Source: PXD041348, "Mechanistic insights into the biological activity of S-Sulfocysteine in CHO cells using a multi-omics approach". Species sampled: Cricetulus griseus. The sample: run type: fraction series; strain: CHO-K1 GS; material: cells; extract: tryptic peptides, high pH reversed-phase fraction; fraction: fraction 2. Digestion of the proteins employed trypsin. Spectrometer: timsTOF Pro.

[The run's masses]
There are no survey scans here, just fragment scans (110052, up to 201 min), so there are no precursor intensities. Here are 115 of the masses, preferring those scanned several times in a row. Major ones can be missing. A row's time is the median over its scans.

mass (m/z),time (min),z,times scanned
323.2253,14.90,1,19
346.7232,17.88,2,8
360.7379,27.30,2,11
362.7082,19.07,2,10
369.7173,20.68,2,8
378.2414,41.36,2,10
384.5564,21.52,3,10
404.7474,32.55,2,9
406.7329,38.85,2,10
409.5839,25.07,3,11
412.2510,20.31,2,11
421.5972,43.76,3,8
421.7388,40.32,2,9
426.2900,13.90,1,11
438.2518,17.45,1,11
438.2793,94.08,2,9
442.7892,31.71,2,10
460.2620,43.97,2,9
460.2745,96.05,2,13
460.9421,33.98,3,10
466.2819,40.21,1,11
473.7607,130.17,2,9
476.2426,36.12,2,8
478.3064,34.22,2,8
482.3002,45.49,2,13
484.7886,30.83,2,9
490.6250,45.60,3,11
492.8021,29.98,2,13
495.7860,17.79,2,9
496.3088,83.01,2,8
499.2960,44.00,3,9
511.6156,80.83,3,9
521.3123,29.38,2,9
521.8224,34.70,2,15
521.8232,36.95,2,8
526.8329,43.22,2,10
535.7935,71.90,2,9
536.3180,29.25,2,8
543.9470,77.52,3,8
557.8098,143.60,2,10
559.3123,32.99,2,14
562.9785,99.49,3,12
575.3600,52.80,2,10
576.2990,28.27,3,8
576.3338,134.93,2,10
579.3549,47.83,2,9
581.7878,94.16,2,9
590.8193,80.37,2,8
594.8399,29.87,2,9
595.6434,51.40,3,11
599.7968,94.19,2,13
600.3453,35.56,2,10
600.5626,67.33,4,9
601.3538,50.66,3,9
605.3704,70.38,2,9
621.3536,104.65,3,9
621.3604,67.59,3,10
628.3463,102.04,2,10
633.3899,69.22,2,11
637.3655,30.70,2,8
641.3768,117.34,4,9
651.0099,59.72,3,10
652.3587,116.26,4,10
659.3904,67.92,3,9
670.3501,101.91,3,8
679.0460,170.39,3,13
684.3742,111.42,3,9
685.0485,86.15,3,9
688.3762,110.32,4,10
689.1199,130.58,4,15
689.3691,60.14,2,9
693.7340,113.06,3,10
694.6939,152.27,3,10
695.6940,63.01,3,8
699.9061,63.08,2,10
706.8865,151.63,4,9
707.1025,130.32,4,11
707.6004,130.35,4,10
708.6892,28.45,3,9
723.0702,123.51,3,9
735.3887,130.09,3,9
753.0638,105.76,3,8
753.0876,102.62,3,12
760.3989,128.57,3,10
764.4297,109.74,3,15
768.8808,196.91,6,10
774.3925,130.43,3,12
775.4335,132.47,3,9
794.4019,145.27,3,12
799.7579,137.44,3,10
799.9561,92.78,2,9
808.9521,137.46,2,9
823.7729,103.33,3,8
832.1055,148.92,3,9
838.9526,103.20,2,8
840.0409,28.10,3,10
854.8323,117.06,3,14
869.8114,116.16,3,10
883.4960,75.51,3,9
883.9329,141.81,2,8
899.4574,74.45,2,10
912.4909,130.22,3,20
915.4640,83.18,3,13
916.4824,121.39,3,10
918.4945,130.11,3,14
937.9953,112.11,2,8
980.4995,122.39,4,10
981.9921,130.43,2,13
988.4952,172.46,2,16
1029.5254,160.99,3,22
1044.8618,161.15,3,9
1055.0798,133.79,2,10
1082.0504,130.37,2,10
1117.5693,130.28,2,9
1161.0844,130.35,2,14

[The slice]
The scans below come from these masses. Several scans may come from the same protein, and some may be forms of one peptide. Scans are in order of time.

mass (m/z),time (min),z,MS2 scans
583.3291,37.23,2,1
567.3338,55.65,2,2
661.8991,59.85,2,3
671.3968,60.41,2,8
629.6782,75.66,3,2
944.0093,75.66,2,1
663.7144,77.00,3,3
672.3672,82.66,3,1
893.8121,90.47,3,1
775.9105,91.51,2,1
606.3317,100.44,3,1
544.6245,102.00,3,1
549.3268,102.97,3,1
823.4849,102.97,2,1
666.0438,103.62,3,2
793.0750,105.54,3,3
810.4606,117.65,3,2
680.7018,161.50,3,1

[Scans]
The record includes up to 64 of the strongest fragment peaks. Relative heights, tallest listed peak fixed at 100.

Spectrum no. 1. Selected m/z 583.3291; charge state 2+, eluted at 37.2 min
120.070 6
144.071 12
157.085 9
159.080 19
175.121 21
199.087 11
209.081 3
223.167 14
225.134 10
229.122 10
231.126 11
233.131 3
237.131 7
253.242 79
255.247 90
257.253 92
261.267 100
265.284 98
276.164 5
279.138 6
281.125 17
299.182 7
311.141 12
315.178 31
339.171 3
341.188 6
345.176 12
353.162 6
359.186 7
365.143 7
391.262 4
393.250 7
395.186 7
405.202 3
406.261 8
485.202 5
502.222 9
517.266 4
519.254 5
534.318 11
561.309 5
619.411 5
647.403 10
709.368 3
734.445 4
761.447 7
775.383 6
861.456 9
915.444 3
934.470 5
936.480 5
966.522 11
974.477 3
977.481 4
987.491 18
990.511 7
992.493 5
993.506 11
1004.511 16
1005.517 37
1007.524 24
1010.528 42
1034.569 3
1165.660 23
Proposed sequence: [TMTpro]-TQLNETR
How sure: 90%
Source protein: Kinectin 1 (Ktn1, A0A8C2MDD5)
Assignments:
175.12 y1
276.16 y2
405.20 y3
406.26 b1
502.22 y4-NH3
519.25 y4
534.32 b2
619.41 a3
647.40 b3
761.45 b4

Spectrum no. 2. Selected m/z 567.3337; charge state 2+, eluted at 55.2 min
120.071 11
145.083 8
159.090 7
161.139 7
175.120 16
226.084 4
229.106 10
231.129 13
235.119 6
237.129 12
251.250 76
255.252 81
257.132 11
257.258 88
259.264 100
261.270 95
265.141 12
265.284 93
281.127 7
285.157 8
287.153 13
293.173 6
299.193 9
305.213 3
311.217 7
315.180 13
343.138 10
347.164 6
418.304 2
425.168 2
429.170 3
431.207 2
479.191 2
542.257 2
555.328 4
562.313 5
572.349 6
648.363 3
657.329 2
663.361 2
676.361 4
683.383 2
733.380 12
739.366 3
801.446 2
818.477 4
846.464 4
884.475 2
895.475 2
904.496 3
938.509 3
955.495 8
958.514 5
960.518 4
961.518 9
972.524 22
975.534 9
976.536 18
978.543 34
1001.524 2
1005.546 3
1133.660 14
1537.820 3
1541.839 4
Proposed sequence: [TMTpro]-QENGILR
How sure: 65%
Alternative assignments: [TMTpro]-QENGLLR, probability 25%
Leucine and isoleucine cannot be told apart here.
Source protein: Kinectin 1 (Ktn1, A0A8C2MDD5)
Assignments for the first candidate:
175.12 y1
305.21 intact tag
555.33 y5-NH3
562.31 b2
572.35 y5
648.36 a3
676.36 b3
683.38 y6-H2O
733.38 b4
846.46 b5
1133.66 prec

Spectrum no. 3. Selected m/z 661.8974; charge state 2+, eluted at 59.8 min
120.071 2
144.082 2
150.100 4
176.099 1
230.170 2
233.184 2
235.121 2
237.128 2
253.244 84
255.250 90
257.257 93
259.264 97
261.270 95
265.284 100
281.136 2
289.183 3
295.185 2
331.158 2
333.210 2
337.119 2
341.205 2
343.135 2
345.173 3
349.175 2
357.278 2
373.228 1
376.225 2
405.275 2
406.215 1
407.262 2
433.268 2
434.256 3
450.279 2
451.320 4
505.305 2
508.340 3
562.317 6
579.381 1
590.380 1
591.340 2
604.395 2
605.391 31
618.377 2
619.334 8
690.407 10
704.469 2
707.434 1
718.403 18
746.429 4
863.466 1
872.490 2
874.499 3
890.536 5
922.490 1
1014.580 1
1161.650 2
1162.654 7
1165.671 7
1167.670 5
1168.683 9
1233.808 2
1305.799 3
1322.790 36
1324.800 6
Proposed sequence: [TMTpro]-QEGVPGK[TMTpro]
How sure: 90%
Source protein: Kinectin 1 (Ktn1, A0A8C2MDD5)
Assignments:
405.28 a1
433.27 b1
451.32 y1
508.34 y2
562.32 b2
591.34 a3
605.39 y3
619.33 b3
690.41 a4
704.47 y4
718.40 b4
872.49 b6
890.54 y6
1322.79 prec

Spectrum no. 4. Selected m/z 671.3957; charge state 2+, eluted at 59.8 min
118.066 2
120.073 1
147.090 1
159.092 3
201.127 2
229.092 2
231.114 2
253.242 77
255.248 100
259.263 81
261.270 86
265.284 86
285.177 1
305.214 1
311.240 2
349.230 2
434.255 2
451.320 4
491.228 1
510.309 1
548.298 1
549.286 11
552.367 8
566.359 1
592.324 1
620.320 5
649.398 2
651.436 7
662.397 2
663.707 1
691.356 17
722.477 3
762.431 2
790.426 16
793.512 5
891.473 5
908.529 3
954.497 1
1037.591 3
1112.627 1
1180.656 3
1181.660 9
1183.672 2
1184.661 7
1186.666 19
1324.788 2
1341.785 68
Proposed sequence: [TMTpro]-EDAAVTK[TMTpro]
How sure: 90%
Source protein: Kinectin 1 (Ktn1, A0A8C2MDD5)
Assignments:
305.21 intact tag
434.26 b1
451.32 y1
549.29 b2
552.37 y2
592.32 a3
620.32 b3
651.44 y3
662.40 prec-H2O++
691.36 b4
722.48 y4
762.43 a5
790.43 b5
793.51 y5
891.47 b6
908.53 y6
1341.79 prec

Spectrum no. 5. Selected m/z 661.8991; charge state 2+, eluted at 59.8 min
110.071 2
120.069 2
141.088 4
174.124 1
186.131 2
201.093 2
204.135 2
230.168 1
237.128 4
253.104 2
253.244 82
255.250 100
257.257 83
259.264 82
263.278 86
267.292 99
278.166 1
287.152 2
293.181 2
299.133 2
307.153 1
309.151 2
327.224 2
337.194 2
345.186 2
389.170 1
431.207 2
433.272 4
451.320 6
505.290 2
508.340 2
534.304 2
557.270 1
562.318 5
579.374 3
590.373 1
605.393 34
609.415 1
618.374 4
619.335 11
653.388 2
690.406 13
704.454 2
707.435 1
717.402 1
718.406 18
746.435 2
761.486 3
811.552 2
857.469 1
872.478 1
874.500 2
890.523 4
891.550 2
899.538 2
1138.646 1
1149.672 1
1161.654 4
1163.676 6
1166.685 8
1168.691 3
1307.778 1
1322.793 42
Same precursor as scan 3 and at about the same time. The peaks in common include that scan's b3, b4, b6, y1, y2, y3, y4 and y6.
Proposed sequence: [TMTpro]-QEGVPGK[TMTpro]
How sure: 90%
Source protein: Kinectin 1 (Ktn1, A0A8C2MDD5)
Assignments:
433.27 b1
451.32 y1
508.34 y2
562.32 b2
605.39 y3
619.34 b3
653.39 prec-NH3++
690.41 a4
704.45 y4
718.41 b4
761.49 y5
872.48 b6
890.52 y6
1322.79 prec

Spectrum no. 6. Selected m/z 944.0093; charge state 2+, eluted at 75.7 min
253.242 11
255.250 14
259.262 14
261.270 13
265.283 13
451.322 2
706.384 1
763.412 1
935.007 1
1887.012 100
Proposed sequence: [TMTpro]-AC[Carbamidomethyl]VAGTSDAEAVK[TMTpro]
How sure: 90%
Source protein: Kinectin 1 (Ktn1, A0A8C2MDD5)
Assignments:
451.32 y1
706.38 b4
763.41 b5
935.01 prec-H2O++
1887.01 prec

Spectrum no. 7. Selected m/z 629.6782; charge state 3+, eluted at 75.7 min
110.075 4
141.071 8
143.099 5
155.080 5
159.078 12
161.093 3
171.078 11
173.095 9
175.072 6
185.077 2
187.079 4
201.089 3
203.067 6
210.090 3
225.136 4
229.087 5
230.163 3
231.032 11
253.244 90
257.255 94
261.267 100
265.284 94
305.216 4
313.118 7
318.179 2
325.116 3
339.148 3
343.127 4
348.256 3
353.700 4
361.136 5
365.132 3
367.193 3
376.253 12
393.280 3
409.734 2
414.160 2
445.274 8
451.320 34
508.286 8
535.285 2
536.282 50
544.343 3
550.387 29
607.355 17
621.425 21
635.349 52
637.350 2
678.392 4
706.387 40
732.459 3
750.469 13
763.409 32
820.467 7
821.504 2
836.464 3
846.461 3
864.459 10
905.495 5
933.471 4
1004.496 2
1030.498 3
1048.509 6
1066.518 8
Same neutral mass as scan 6, at another charge and at about the same time. The peaks in common include scan 6's b4, b5 and y1.
Proposed sequence: [TMTpro]-AC[Carbamidomethyl]VAGTSDAEAVK[TMTpro]
How sure: 99%
Source protein: Kinectin 1 (Ktn1, A0A8C2MDD5)
Assignments:
305.22 intact tag
348.26 a1
361.14 internal GTSD
376.25 b1
451.32 y1
508.29 a2
536.28 b2
550.39 y2
607.36 a3
621.43 y3
635.35 b3
678.39 a4
706.39 b4
732.46 y4-H2O
750.47 y4
763.41 b5
821.50 y5
836.46 a6
864.46 b6
933.47 b7-H2O
1048.51 b8-H2O
1066.52 b8

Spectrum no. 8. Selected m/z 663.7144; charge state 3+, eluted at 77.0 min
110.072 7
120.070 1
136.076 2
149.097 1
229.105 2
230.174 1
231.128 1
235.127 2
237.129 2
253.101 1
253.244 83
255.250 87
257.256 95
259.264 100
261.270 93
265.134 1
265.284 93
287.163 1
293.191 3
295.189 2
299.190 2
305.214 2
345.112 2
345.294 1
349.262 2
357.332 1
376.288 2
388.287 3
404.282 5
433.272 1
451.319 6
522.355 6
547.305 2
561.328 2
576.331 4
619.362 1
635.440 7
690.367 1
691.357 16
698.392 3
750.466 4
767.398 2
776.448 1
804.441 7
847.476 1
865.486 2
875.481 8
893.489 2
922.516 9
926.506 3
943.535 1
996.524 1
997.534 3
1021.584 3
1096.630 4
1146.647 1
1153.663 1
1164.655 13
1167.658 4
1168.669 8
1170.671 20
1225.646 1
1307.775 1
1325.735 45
Proposed sequence: [TMTpro]-QQHVEAVELEAK[TMTpro]
How sure: 90%
Source protein: Kinectin 1 (Ktn1, A0A8C2MDD5)
Assignments:
110.07 Imm-H
305.21 intact tag
433.27 b1
451.32 y1
522.36 y2
561.33 b2
698.39 b3
926.51 b5
997.53 b6
1225.65 b8
Likely also present: [TMTpro]-VGDDIAK[TMTpro] (2+, m/z 663.40): b3 576.33, y3 635.44, b4 691.36, y4 750.47, b5 804.44, b6 875.48, y6 922.52

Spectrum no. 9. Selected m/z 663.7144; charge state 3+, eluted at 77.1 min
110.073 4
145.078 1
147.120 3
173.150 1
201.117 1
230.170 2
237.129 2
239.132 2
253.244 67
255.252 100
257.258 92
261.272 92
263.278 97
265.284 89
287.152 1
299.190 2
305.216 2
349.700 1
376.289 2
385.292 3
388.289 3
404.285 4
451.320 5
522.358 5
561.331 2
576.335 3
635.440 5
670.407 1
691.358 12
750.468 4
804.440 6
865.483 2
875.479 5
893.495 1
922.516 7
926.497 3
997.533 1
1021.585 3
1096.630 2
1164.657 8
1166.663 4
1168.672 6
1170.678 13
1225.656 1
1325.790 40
The same precursor as scan 8 and at about the same time. Recurring here: scan 8's b2, b5, b6, b8, y1 and y2.
Proposed sequence: [TMTpro]-QQHVEAVELEAK[TMTpro]
How sure: 90%
Source protein: Kinectin 1 (Ktn1, A0A8C2MDD5)
Assignments:
110.07 Imm-H
305.22 intact tag
349.70 b3++
451.32 y1
522.36 y2
561.33 b2
670.41 a3
926.50 b5
997.53 b6
1225.66 b8
Likely also present: [TMTpro]-VGDDIAK[TMTpro] (2+, m/z 663.40): b3 576.34, y3 635.44, b4 691.36, y4 750.47, b5 804.44, b6 875.48, y6 922.52

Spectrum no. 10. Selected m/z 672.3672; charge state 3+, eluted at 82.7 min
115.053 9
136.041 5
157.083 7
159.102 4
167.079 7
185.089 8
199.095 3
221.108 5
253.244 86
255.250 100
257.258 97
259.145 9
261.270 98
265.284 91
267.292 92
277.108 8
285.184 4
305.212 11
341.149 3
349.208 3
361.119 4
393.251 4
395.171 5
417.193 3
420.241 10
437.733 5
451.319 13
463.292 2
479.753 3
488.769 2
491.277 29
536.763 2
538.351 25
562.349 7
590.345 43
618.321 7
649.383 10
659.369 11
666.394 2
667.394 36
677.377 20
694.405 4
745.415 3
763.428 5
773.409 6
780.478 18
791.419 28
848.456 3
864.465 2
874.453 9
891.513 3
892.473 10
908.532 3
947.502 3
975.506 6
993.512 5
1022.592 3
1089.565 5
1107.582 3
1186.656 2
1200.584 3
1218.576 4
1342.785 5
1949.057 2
Proposed sequence: [TMTpro]-DAVSNTTNQLESK[TMTpro]
How sure: 99%
Source protein: Kinectin 1 (Ktn1, A0A8C2MDD5)
Assignments:
305.21 intact tag
420.24 b1
451.32 y1
491.28 b2
538.35 y2
562.35 a3
590.35 b3
649.38 y3-H2O
659.37 b4-H2O
667.39 y3
677.38 b4
763.43 a5
773.41 b5-H2O
780.48 y4
791.42 b5
874.45 b6-H2O
891.51 y5-NH3
892.47 b6
908.53 y5
975.51 b7-H2O
993.51 b7

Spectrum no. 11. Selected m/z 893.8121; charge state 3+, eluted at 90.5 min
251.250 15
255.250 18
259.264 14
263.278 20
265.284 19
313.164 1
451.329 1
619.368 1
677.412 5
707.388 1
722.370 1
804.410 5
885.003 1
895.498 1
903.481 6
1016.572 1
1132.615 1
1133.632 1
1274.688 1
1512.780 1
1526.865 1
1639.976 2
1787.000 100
Proposed sequence: [TMTpro]-AAGDNAVIGNSSVSPETGAPEK[TMTpro]
How sure: 90%
Source protein: Kinectin 1 (Ktn1, A0A8C2MDD5)
Assignments:
677.41 y3
804.41 b6
903.48 b7
1016.57 b8
1132.62 y8
1274.69 b11

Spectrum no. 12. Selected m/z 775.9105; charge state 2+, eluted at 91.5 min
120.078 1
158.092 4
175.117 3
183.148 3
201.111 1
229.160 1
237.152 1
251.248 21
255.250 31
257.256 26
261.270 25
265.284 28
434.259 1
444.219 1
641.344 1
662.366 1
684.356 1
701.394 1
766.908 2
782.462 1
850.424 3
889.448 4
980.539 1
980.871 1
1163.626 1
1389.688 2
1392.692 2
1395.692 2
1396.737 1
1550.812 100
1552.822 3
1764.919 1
Proposed sequence: [TMTpro]-EIDGMPLTQSR
How sure: 80%
Source protein: Glutathione S-transferase (H671_4g12947, A0A061I6A0), if the peptide is right
Assignments:
158.09 y1-NH3
175.12 y1
434.26 b1
662.37 b3
684.36 y6-NH3
701.39 y6
766.91 prec-H2O++
850.42 b5
889.45 y8
1550.81 prec

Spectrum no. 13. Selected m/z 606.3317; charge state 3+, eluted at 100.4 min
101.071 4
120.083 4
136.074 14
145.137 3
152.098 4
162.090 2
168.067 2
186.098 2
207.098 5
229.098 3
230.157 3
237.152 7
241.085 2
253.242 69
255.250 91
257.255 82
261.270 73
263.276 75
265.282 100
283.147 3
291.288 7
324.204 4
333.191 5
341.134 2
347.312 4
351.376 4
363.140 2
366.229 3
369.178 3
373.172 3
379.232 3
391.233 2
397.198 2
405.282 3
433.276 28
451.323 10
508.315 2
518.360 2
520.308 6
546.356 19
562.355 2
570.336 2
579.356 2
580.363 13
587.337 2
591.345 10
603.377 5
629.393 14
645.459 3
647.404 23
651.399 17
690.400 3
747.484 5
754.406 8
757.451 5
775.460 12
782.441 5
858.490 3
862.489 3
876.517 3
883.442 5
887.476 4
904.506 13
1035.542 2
Proposed sequence: [TMTpro]-QLTQEMMAEK[TMTpro]
How sure: 99%
Source protein: Kinectin 1 (Ktn1, A0A8C2MDD5)
Assignments:
101.07 Imm-Q
405.28 a1
433.28 b1
451.32 y1
518.36 a2
546.36 b2
562.36 y2-H2O
580.36 y2
629.39 b3-H2O
647.40 b3
651.40 y3
757.45 b4-H2O
775.46 b4
782.44 y4
887.48 b5-NH3
904.51 b5
1035.54 b6

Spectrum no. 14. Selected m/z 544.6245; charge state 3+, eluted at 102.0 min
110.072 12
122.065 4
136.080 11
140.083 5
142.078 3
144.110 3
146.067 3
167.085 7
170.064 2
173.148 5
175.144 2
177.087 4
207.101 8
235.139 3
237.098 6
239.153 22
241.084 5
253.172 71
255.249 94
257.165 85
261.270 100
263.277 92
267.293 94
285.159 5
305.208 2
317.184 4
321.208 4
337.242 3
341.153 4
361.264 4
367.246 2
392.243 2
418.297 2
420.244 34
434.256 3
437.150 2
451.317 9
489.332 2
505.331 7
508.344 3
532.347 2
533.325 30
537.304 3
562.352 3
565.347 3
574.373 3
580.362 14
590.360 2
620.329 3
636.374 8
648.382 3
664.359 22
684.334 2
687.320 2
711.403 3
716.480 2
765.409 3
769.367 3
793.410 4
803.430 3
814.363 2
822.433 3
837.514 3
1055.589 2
Proposed sequence: [TMTpro]-DIMEQMEK[TMTpro]
How sure: 95%
Source protein: Kinectin 1 (Ktn1, A0A8C2MDD5)
Assignments:
392.24 a1
420.24 b1
451.32 y1
505.33 a2
533.33 b2
562.35 y2-H2O
580.36 y2
636.37 a3
664.36 b3
711.40 y3
765.41 a4
793.41 b4
822.43 y4-NH3

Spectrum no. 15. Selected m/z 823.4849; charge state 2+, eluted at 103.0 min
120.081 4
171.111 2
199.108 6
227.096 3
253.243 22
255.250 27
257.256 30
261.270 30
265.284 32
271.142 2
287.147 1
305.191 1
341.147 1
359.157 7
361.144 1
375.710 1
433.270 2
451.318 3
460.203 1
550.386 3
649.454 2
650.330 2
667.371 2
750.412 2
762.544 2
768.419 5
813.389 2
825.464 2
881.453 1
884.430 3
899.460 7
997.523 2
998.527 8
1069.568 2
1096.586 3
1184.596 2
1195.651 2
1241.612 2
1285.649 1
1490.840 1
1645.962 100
Proposed sequence: [TMTpro]-EESYALVVK[TMTpro]
How sure: 90%
Source protein: Glutathione S-transferase (H671_4g12947, A0A061I6A0)
Assignments:
451.32 y1
550.39 y2
649.45 y3
650.33 b3
762.54 y4
813.39 b4
884.43 b5
997.52 b6
1096.59 b7
1195.65 b8
1645.96 prec

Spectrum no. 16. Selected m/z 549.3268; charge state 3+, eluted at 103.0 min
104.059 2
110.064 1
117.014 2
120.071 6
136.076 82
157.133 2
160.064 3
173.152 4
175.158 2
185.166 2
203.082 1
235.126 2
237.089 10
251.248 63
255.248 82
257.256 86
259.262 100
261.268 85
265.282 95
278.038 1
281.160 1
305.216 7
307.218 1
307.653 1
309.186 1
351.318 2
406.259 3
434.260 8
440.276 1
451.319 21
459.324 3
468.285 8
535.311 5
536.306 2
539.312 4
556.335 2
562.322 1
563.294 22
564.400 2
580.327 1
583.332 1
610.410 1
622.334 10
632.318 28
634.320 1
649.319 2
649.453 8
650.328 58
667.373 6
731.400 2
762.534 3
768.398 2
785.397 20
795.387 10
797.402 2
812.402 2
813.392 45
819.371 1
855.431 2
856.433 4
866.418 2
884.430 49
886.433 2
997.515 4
The same neutral mass as scan 15, in a different charge state and at about the same time. Shared peaks include that scan's b3, b4, b5, b6, y1, y3 and y4.
Proposed sequence: [TMTpro]-EESYALVVK[TMTpro]
How sure: 99%
Source protein: Glutathione S-transferase (H671_4g12947, A0A061I6A0)
Assignments:
136.08 Imm-Y
305.22 intact tag
406.26 a1
434.26 b1
451.32 y1
535.31 a2
563.29 b2
622.33 a3
632.32 b3-H2O
649.45 y3
650.33 b3
762.53 y4
785.40 a4
795.39 b4-H2O
813.39 b4
856.43 a5
866.42 b5-H2O
884.43 b5
997.52 b6

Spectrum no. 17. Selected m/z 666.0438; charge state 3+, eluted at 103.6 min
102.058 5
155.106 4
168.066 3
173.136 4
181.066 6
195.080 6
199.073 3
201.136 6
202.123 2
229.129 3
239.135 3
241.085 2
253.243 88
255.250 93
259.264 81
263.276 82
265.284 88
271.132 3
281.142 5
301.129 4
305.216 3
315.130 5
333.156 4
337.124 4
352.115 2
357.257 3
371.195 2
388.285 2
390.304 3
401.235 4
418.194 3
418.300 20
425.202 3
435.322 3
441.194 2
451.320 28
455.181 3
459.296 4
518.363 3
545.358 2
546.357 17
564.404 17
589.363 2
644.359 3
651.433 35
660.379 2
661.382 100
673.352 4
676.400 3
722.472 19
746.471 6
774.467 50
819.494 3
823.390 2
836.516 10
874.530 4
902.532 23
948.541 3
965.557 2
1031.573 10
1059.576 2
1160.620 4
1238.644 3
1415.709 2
Proposed sequence: [TMTpro]-IQDLQEENASLK[TMTpro]
How sure: 99%
Source protein: Kinectin 1 (Ktn1, A0A8C2MDD5)
Assignments:
305.22 intact tag
315.13 internal ENA
371.20 internal LQE
390.30 a1
418.30 b1
451.32 y1
518.36 a2
546.36 b2
564.40 y2
644.36 b3-NH3
651.43 y3
661.38 b3
722.47 y4
746.47 a4
774.47 b4
819.49 y5-NH3
836.52 y5
874.53 a5
902.53 b5
948.54 y6-NH3
965.56 y6
1031.57 b6
1160.62 b7
1415.71 b10-NH3

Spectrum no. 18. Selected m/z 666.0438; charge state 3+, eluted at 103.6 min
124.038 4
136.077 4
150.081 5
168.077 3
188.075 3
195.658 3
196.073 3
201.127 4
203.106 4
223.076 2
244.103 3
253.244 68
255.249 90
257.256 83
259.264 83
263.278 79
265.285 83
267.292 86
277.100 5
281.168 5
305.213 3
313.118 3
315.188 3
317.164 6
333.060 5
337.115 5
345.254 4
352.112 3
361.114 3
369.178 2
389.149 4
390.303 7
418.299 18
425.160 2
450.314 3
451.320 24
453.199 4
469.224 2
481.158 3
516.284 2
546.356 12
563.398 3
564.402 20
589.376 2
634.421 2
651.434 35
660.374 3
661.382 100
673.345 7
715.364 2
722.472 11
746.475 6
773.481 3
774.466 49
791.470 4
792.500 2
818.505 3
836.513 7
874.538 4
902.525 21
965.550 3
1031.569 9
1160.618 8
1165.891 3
The same precursor as scan 17 and at about the same time. Shared peaks include that scan's b6, b7, y1, y2, y3, y4, y5 and y6.
Proposed sequence: [TMTpro]-IQDLQEENASLK[TMTpro]
How sure: 99%
Source protein: Kinectin 1 (Ktn1, A0A8C2MDD5)
Assignments:
305.21 intact tag
390.30 a1
418.30 b1
451.32 y1
546.36 b2
564.40 y2
651.43 y3
660.37 prec-NH3+++
661.38 b3
722.47 y4
746.48 a4
774.47 b4
818.51 y5-H2O
836.51 y5
902.53 b5
965.55 y6
1031.57 b6
1160.62 b7

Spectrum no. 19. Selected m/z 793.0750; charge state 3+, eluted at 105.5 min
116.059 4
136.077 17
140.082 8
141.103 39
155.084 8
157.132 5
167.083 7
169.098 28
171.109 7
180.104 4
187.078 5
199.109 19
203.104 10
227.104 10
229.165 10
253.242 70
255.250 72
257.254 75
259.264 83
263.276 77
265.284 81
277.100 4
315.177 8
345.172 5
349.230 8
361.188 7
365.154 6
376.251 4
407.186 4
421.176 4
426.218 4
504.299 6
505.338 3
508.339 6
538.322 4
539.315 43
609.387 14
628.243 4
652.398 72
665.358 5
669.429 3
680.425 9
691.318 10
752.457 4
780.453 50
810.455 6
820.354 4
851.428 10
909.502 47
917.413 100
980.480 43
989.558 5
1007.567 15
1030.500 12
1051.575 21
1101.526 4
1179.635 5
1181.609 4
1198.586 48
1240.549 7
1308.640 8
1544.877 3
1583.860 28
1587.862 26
Proposed sequence: [TMTpro]-AYLQEAAQPALPEAC[Carbamidomethyl]STPR
How sure: 99%
Source protein: Kinectin 1 (Ktn1, A0A8C2MDD5)
Assignments:
136.08 Imm-Y
376.25 b1
539.32 b2
652.40 b3
691.32 y6
752.46 a4
780.45 b4
820.35 y7
909.50 b5
917.41 y8
1030.50 y9
1051.58 b7
1101.53 y10
1179.64 b8
1198.59 y11
1308.64 y12-H2O

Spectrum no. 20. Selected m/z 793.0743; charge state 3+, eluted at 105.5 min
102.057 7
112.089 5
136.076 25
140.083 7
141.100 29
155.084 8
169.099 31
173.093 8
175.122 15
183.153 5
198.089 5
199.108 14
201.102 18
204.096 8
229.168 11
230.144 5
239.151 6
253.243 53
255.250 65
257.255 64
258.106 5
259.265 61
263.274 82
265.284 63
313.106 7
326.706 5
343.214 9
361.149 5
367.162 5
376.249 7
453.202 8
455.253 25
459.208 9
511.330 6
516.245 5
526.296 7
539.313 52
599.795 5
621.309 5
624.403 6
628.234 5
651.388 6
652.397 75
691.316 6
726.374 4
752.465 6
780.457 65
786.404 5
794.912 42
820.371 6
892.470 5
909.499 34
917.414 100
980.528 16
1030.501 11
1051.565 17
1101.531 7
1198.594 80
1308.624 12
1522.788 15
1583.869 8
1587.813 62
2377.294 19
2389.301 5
The same precursor as scan 19 and at about the same time. Shared peaks include scan 19's b5, b7, y6, y7, y8, y9, y10 and y11.
Proposed sequence: [TMTpro]-AYLQEAAQPALPEAC[Carbamidomethyl]STPR
How sure: 99%
Source protein: Kinectin 1 (Ktn1, A0A8C2MDD5)
Assignments:
136.08 Imm-Y
175.12 y1
199.11 internal TP
258.11 internal QE
376.25 b1
459.21 y8++
539.31 b2
599.80 y11++
624.40 a3
652.40 b3
691.32 y6
752.47 a4
780.46 b4
820.37 y7
892.47 b5-NH3
909.50 b5
917.41 y8
980.53 b6
1030.50 y9
1051.57 b7
1101.53 y10
1198.59 y11
1308.62 y12-H2O

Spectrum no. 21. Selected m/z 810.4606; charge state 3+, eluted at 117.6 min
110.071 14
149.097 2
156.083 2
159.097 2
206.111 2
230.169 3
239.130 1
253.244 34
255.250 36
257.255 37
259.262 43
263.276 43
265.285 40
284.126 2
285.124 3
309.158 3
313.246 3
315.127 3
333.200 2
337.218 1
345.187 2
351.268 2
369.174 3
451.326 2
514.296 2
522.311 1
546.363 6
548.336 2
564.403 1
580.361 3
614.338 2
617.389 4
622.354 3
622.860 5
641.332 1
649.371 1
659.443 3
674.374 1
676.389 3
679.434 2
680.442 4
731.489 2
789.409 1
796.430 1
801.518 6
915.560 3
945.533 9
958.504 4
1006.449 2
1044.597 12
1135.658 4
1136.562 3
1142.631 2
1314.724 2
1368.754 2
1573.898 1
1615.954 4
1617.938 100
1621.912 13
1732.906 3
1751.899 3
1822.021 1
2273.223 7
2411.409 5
Proposed sequence: [TMTpro]-LQALANEQAAAVHEVEK[TMTpro]
How sure: 99%
Source protein: Kinectin 1 (Ktn1, A0A8C2MDD5)
Assignments:
110.07 Imm-H
451.33 y1
514.30 y6-NH3++
546.36 b2
580.36 y2
617.39 b3
679.43 y3
801.52 b5
915.56 b6
945.53 y5
1044.60 b7
1314.72 b10
1368.75 b11-NH3
1621.91 b13
1732.91 b14-H2O

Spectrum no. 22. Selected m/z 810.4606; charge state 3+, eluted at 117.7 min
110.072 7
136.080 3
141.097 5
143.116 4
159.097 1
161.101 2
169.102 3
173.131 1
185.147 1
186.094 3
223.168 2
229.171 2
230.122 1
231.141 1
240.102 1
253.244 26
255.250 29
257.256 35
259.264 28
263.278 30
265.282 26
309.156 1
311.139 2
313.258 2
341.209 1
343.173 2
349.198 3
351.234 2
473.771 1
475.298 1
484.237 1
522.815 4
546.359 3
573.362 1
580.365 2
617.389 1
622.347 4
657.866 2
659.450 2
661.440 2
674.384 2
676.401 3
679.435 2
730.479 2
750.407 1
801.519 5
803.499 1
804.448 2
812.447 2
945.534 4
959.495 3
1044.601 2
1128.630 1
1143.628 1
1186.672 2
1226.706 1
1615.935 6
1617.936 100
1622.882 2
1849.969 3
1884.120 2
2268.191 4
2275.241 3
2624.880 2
Same precursor as scan 21 and at about the same time. Shared peaks include that scan's b2, b3, b5, b7, y2, y3 and y5.
Proposed sequence: [TMTpro]-LQALANEQAAAVHEVEK[TMTpro]
How sure: 90%
Source protein: Kinectin 1 (Ktn1, A0A8C2MDD5)
Assignments:
110.07 Imm-H
546.36 b2
580.37 y2
617.39 b3
679.44 y3
730.48 b4
801.52 b5
804.45 prec-H2O+++
945.53 y5
1044.60 b7
1186.67 y8

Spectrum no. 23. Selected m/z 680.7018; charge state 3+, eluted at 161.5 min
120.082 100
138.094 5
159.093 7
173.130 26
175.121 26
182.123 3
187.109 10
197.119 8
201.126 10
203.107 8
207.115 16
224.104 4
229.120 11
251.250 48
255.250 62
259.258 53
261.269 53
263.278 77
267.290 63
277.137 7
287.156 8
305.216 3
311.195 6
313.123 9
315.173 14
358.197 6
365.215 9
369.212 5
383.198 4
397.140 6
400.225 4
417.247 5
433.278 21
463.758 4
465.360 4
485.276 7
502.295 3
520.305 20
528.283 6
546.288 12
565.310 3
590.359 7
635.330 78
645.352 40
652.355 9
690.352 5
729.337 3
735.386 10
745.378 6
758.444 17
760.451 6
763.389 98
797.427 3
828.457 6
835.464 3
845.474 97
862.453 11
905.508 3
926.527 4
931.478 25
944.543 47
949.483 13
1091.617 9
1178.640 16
Proposed sequence: [TMTpro]-QSDQVSFVSLVEELR
How sure: 99%
Source protein: Kinectin 1 (Ktn1, A0A8C2MDD5)
Assignments:
120.08 Imm-F
175.12 y1
187.11 internal VS
229.12 internal VE
305.22 intact tag
400.23 y3-NH3
417.25 y3
433.28 b1
502.30 b2-H2O
520.31 b2
528.28 y4-H2O
546.29 y4
635.33 b3
645.35 y5
745.38 b4-H2O
758.44 y6
763.39 b4
828.46 y7-NH3
845.47 y7
862.45 b5
926.53 y8-H2O
931.48 b6-H2O
944.54 y8
949.48 b6
1091.62 y9
1178.64 y10

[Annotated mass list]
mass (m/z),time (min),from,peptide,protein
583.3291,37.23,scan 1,[TMTpro]-TQLNETR,Ktn1
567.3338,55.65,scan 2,[TMTpro]-QENGILR (I or L uncertain),Ktn1
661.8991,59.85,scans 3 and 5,[TMTpro]-QEGVPGK[TMTpro],Ktn1
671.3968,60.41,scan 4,[TMTpro]-EDAAVTK[TMTpro],Ktn1
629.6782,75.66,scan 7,[TMTpro]-AC[Carbamidomethyl]VAGTSDAEAVK[TMTpro],Ktn1
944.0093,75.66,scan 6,[TMTpro]-AC[Carbamidomethyl]VAGTSDAEAVK[TMTpro],Ktn1
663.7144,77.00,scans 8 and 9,[TMTpro]-QQHVEAVELEAK[TMTpro],Ktn1
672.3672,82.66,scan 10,[TMTpro]-DAVSNTTNQLESK[TMTpro],Ktn1
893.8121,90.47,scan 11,[TMTpro]-AAGDNAVIGNSSVSPETGAPEK[TMTpro],Ktn1
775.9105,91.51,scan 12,[TMTpro]-EIDGMPLTQSR (uncertain),"Glutathione S-transferase (A0A061I6A0), if the peptide is right"
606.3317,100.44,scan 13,[TMTpro]-QLTQEMMAEK[TMTpro],Ktn1
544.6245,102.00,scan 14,[TMTpro]-DIMEQMEK[TMTpro],Ktn1
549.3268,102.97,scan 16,[TMTpro]-EESYALVVK[TMTpro],Glutathione S-transferase (A0A061I6A0)
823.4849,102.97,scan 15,[TMTpro]-EESYALVVK[TMTpro],Glutathione S-transferase (A0A061I6A0)
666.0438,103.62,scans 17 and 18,[TMTpro]-IQDLQEENASLK[TMTpro],Ktn1
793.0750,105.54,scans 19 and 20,[TMTpro]-AYLQEAAQPALPEAC[Carbamidomethyl]STPR,Ktn1
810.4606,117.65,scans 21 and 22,[TMTpro]-LQALANEQAAAVHEVEK[TMTpro],Ktn1
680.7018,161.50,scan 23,[TMTpro]-QSDQVSFVSLVEELR,Ktn1

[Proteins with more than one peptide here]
- Scans 1, 2, 3, 4, 5, 6, 7, 8, 9, 10, 11, 13, 14, 17, 18, 19, 20, 21, 22 and 23: 14 peptides of Kinectin 1 (Ktn1, A0A8C2MDD5). These scans cover residues 202-208, 346-352, 357-366, 424-443, 654-670, 728-735, 786-800, 897-927, 1061-1072, 1103-1115, 1259-1265 and 1300-1321 of its 1350 residues.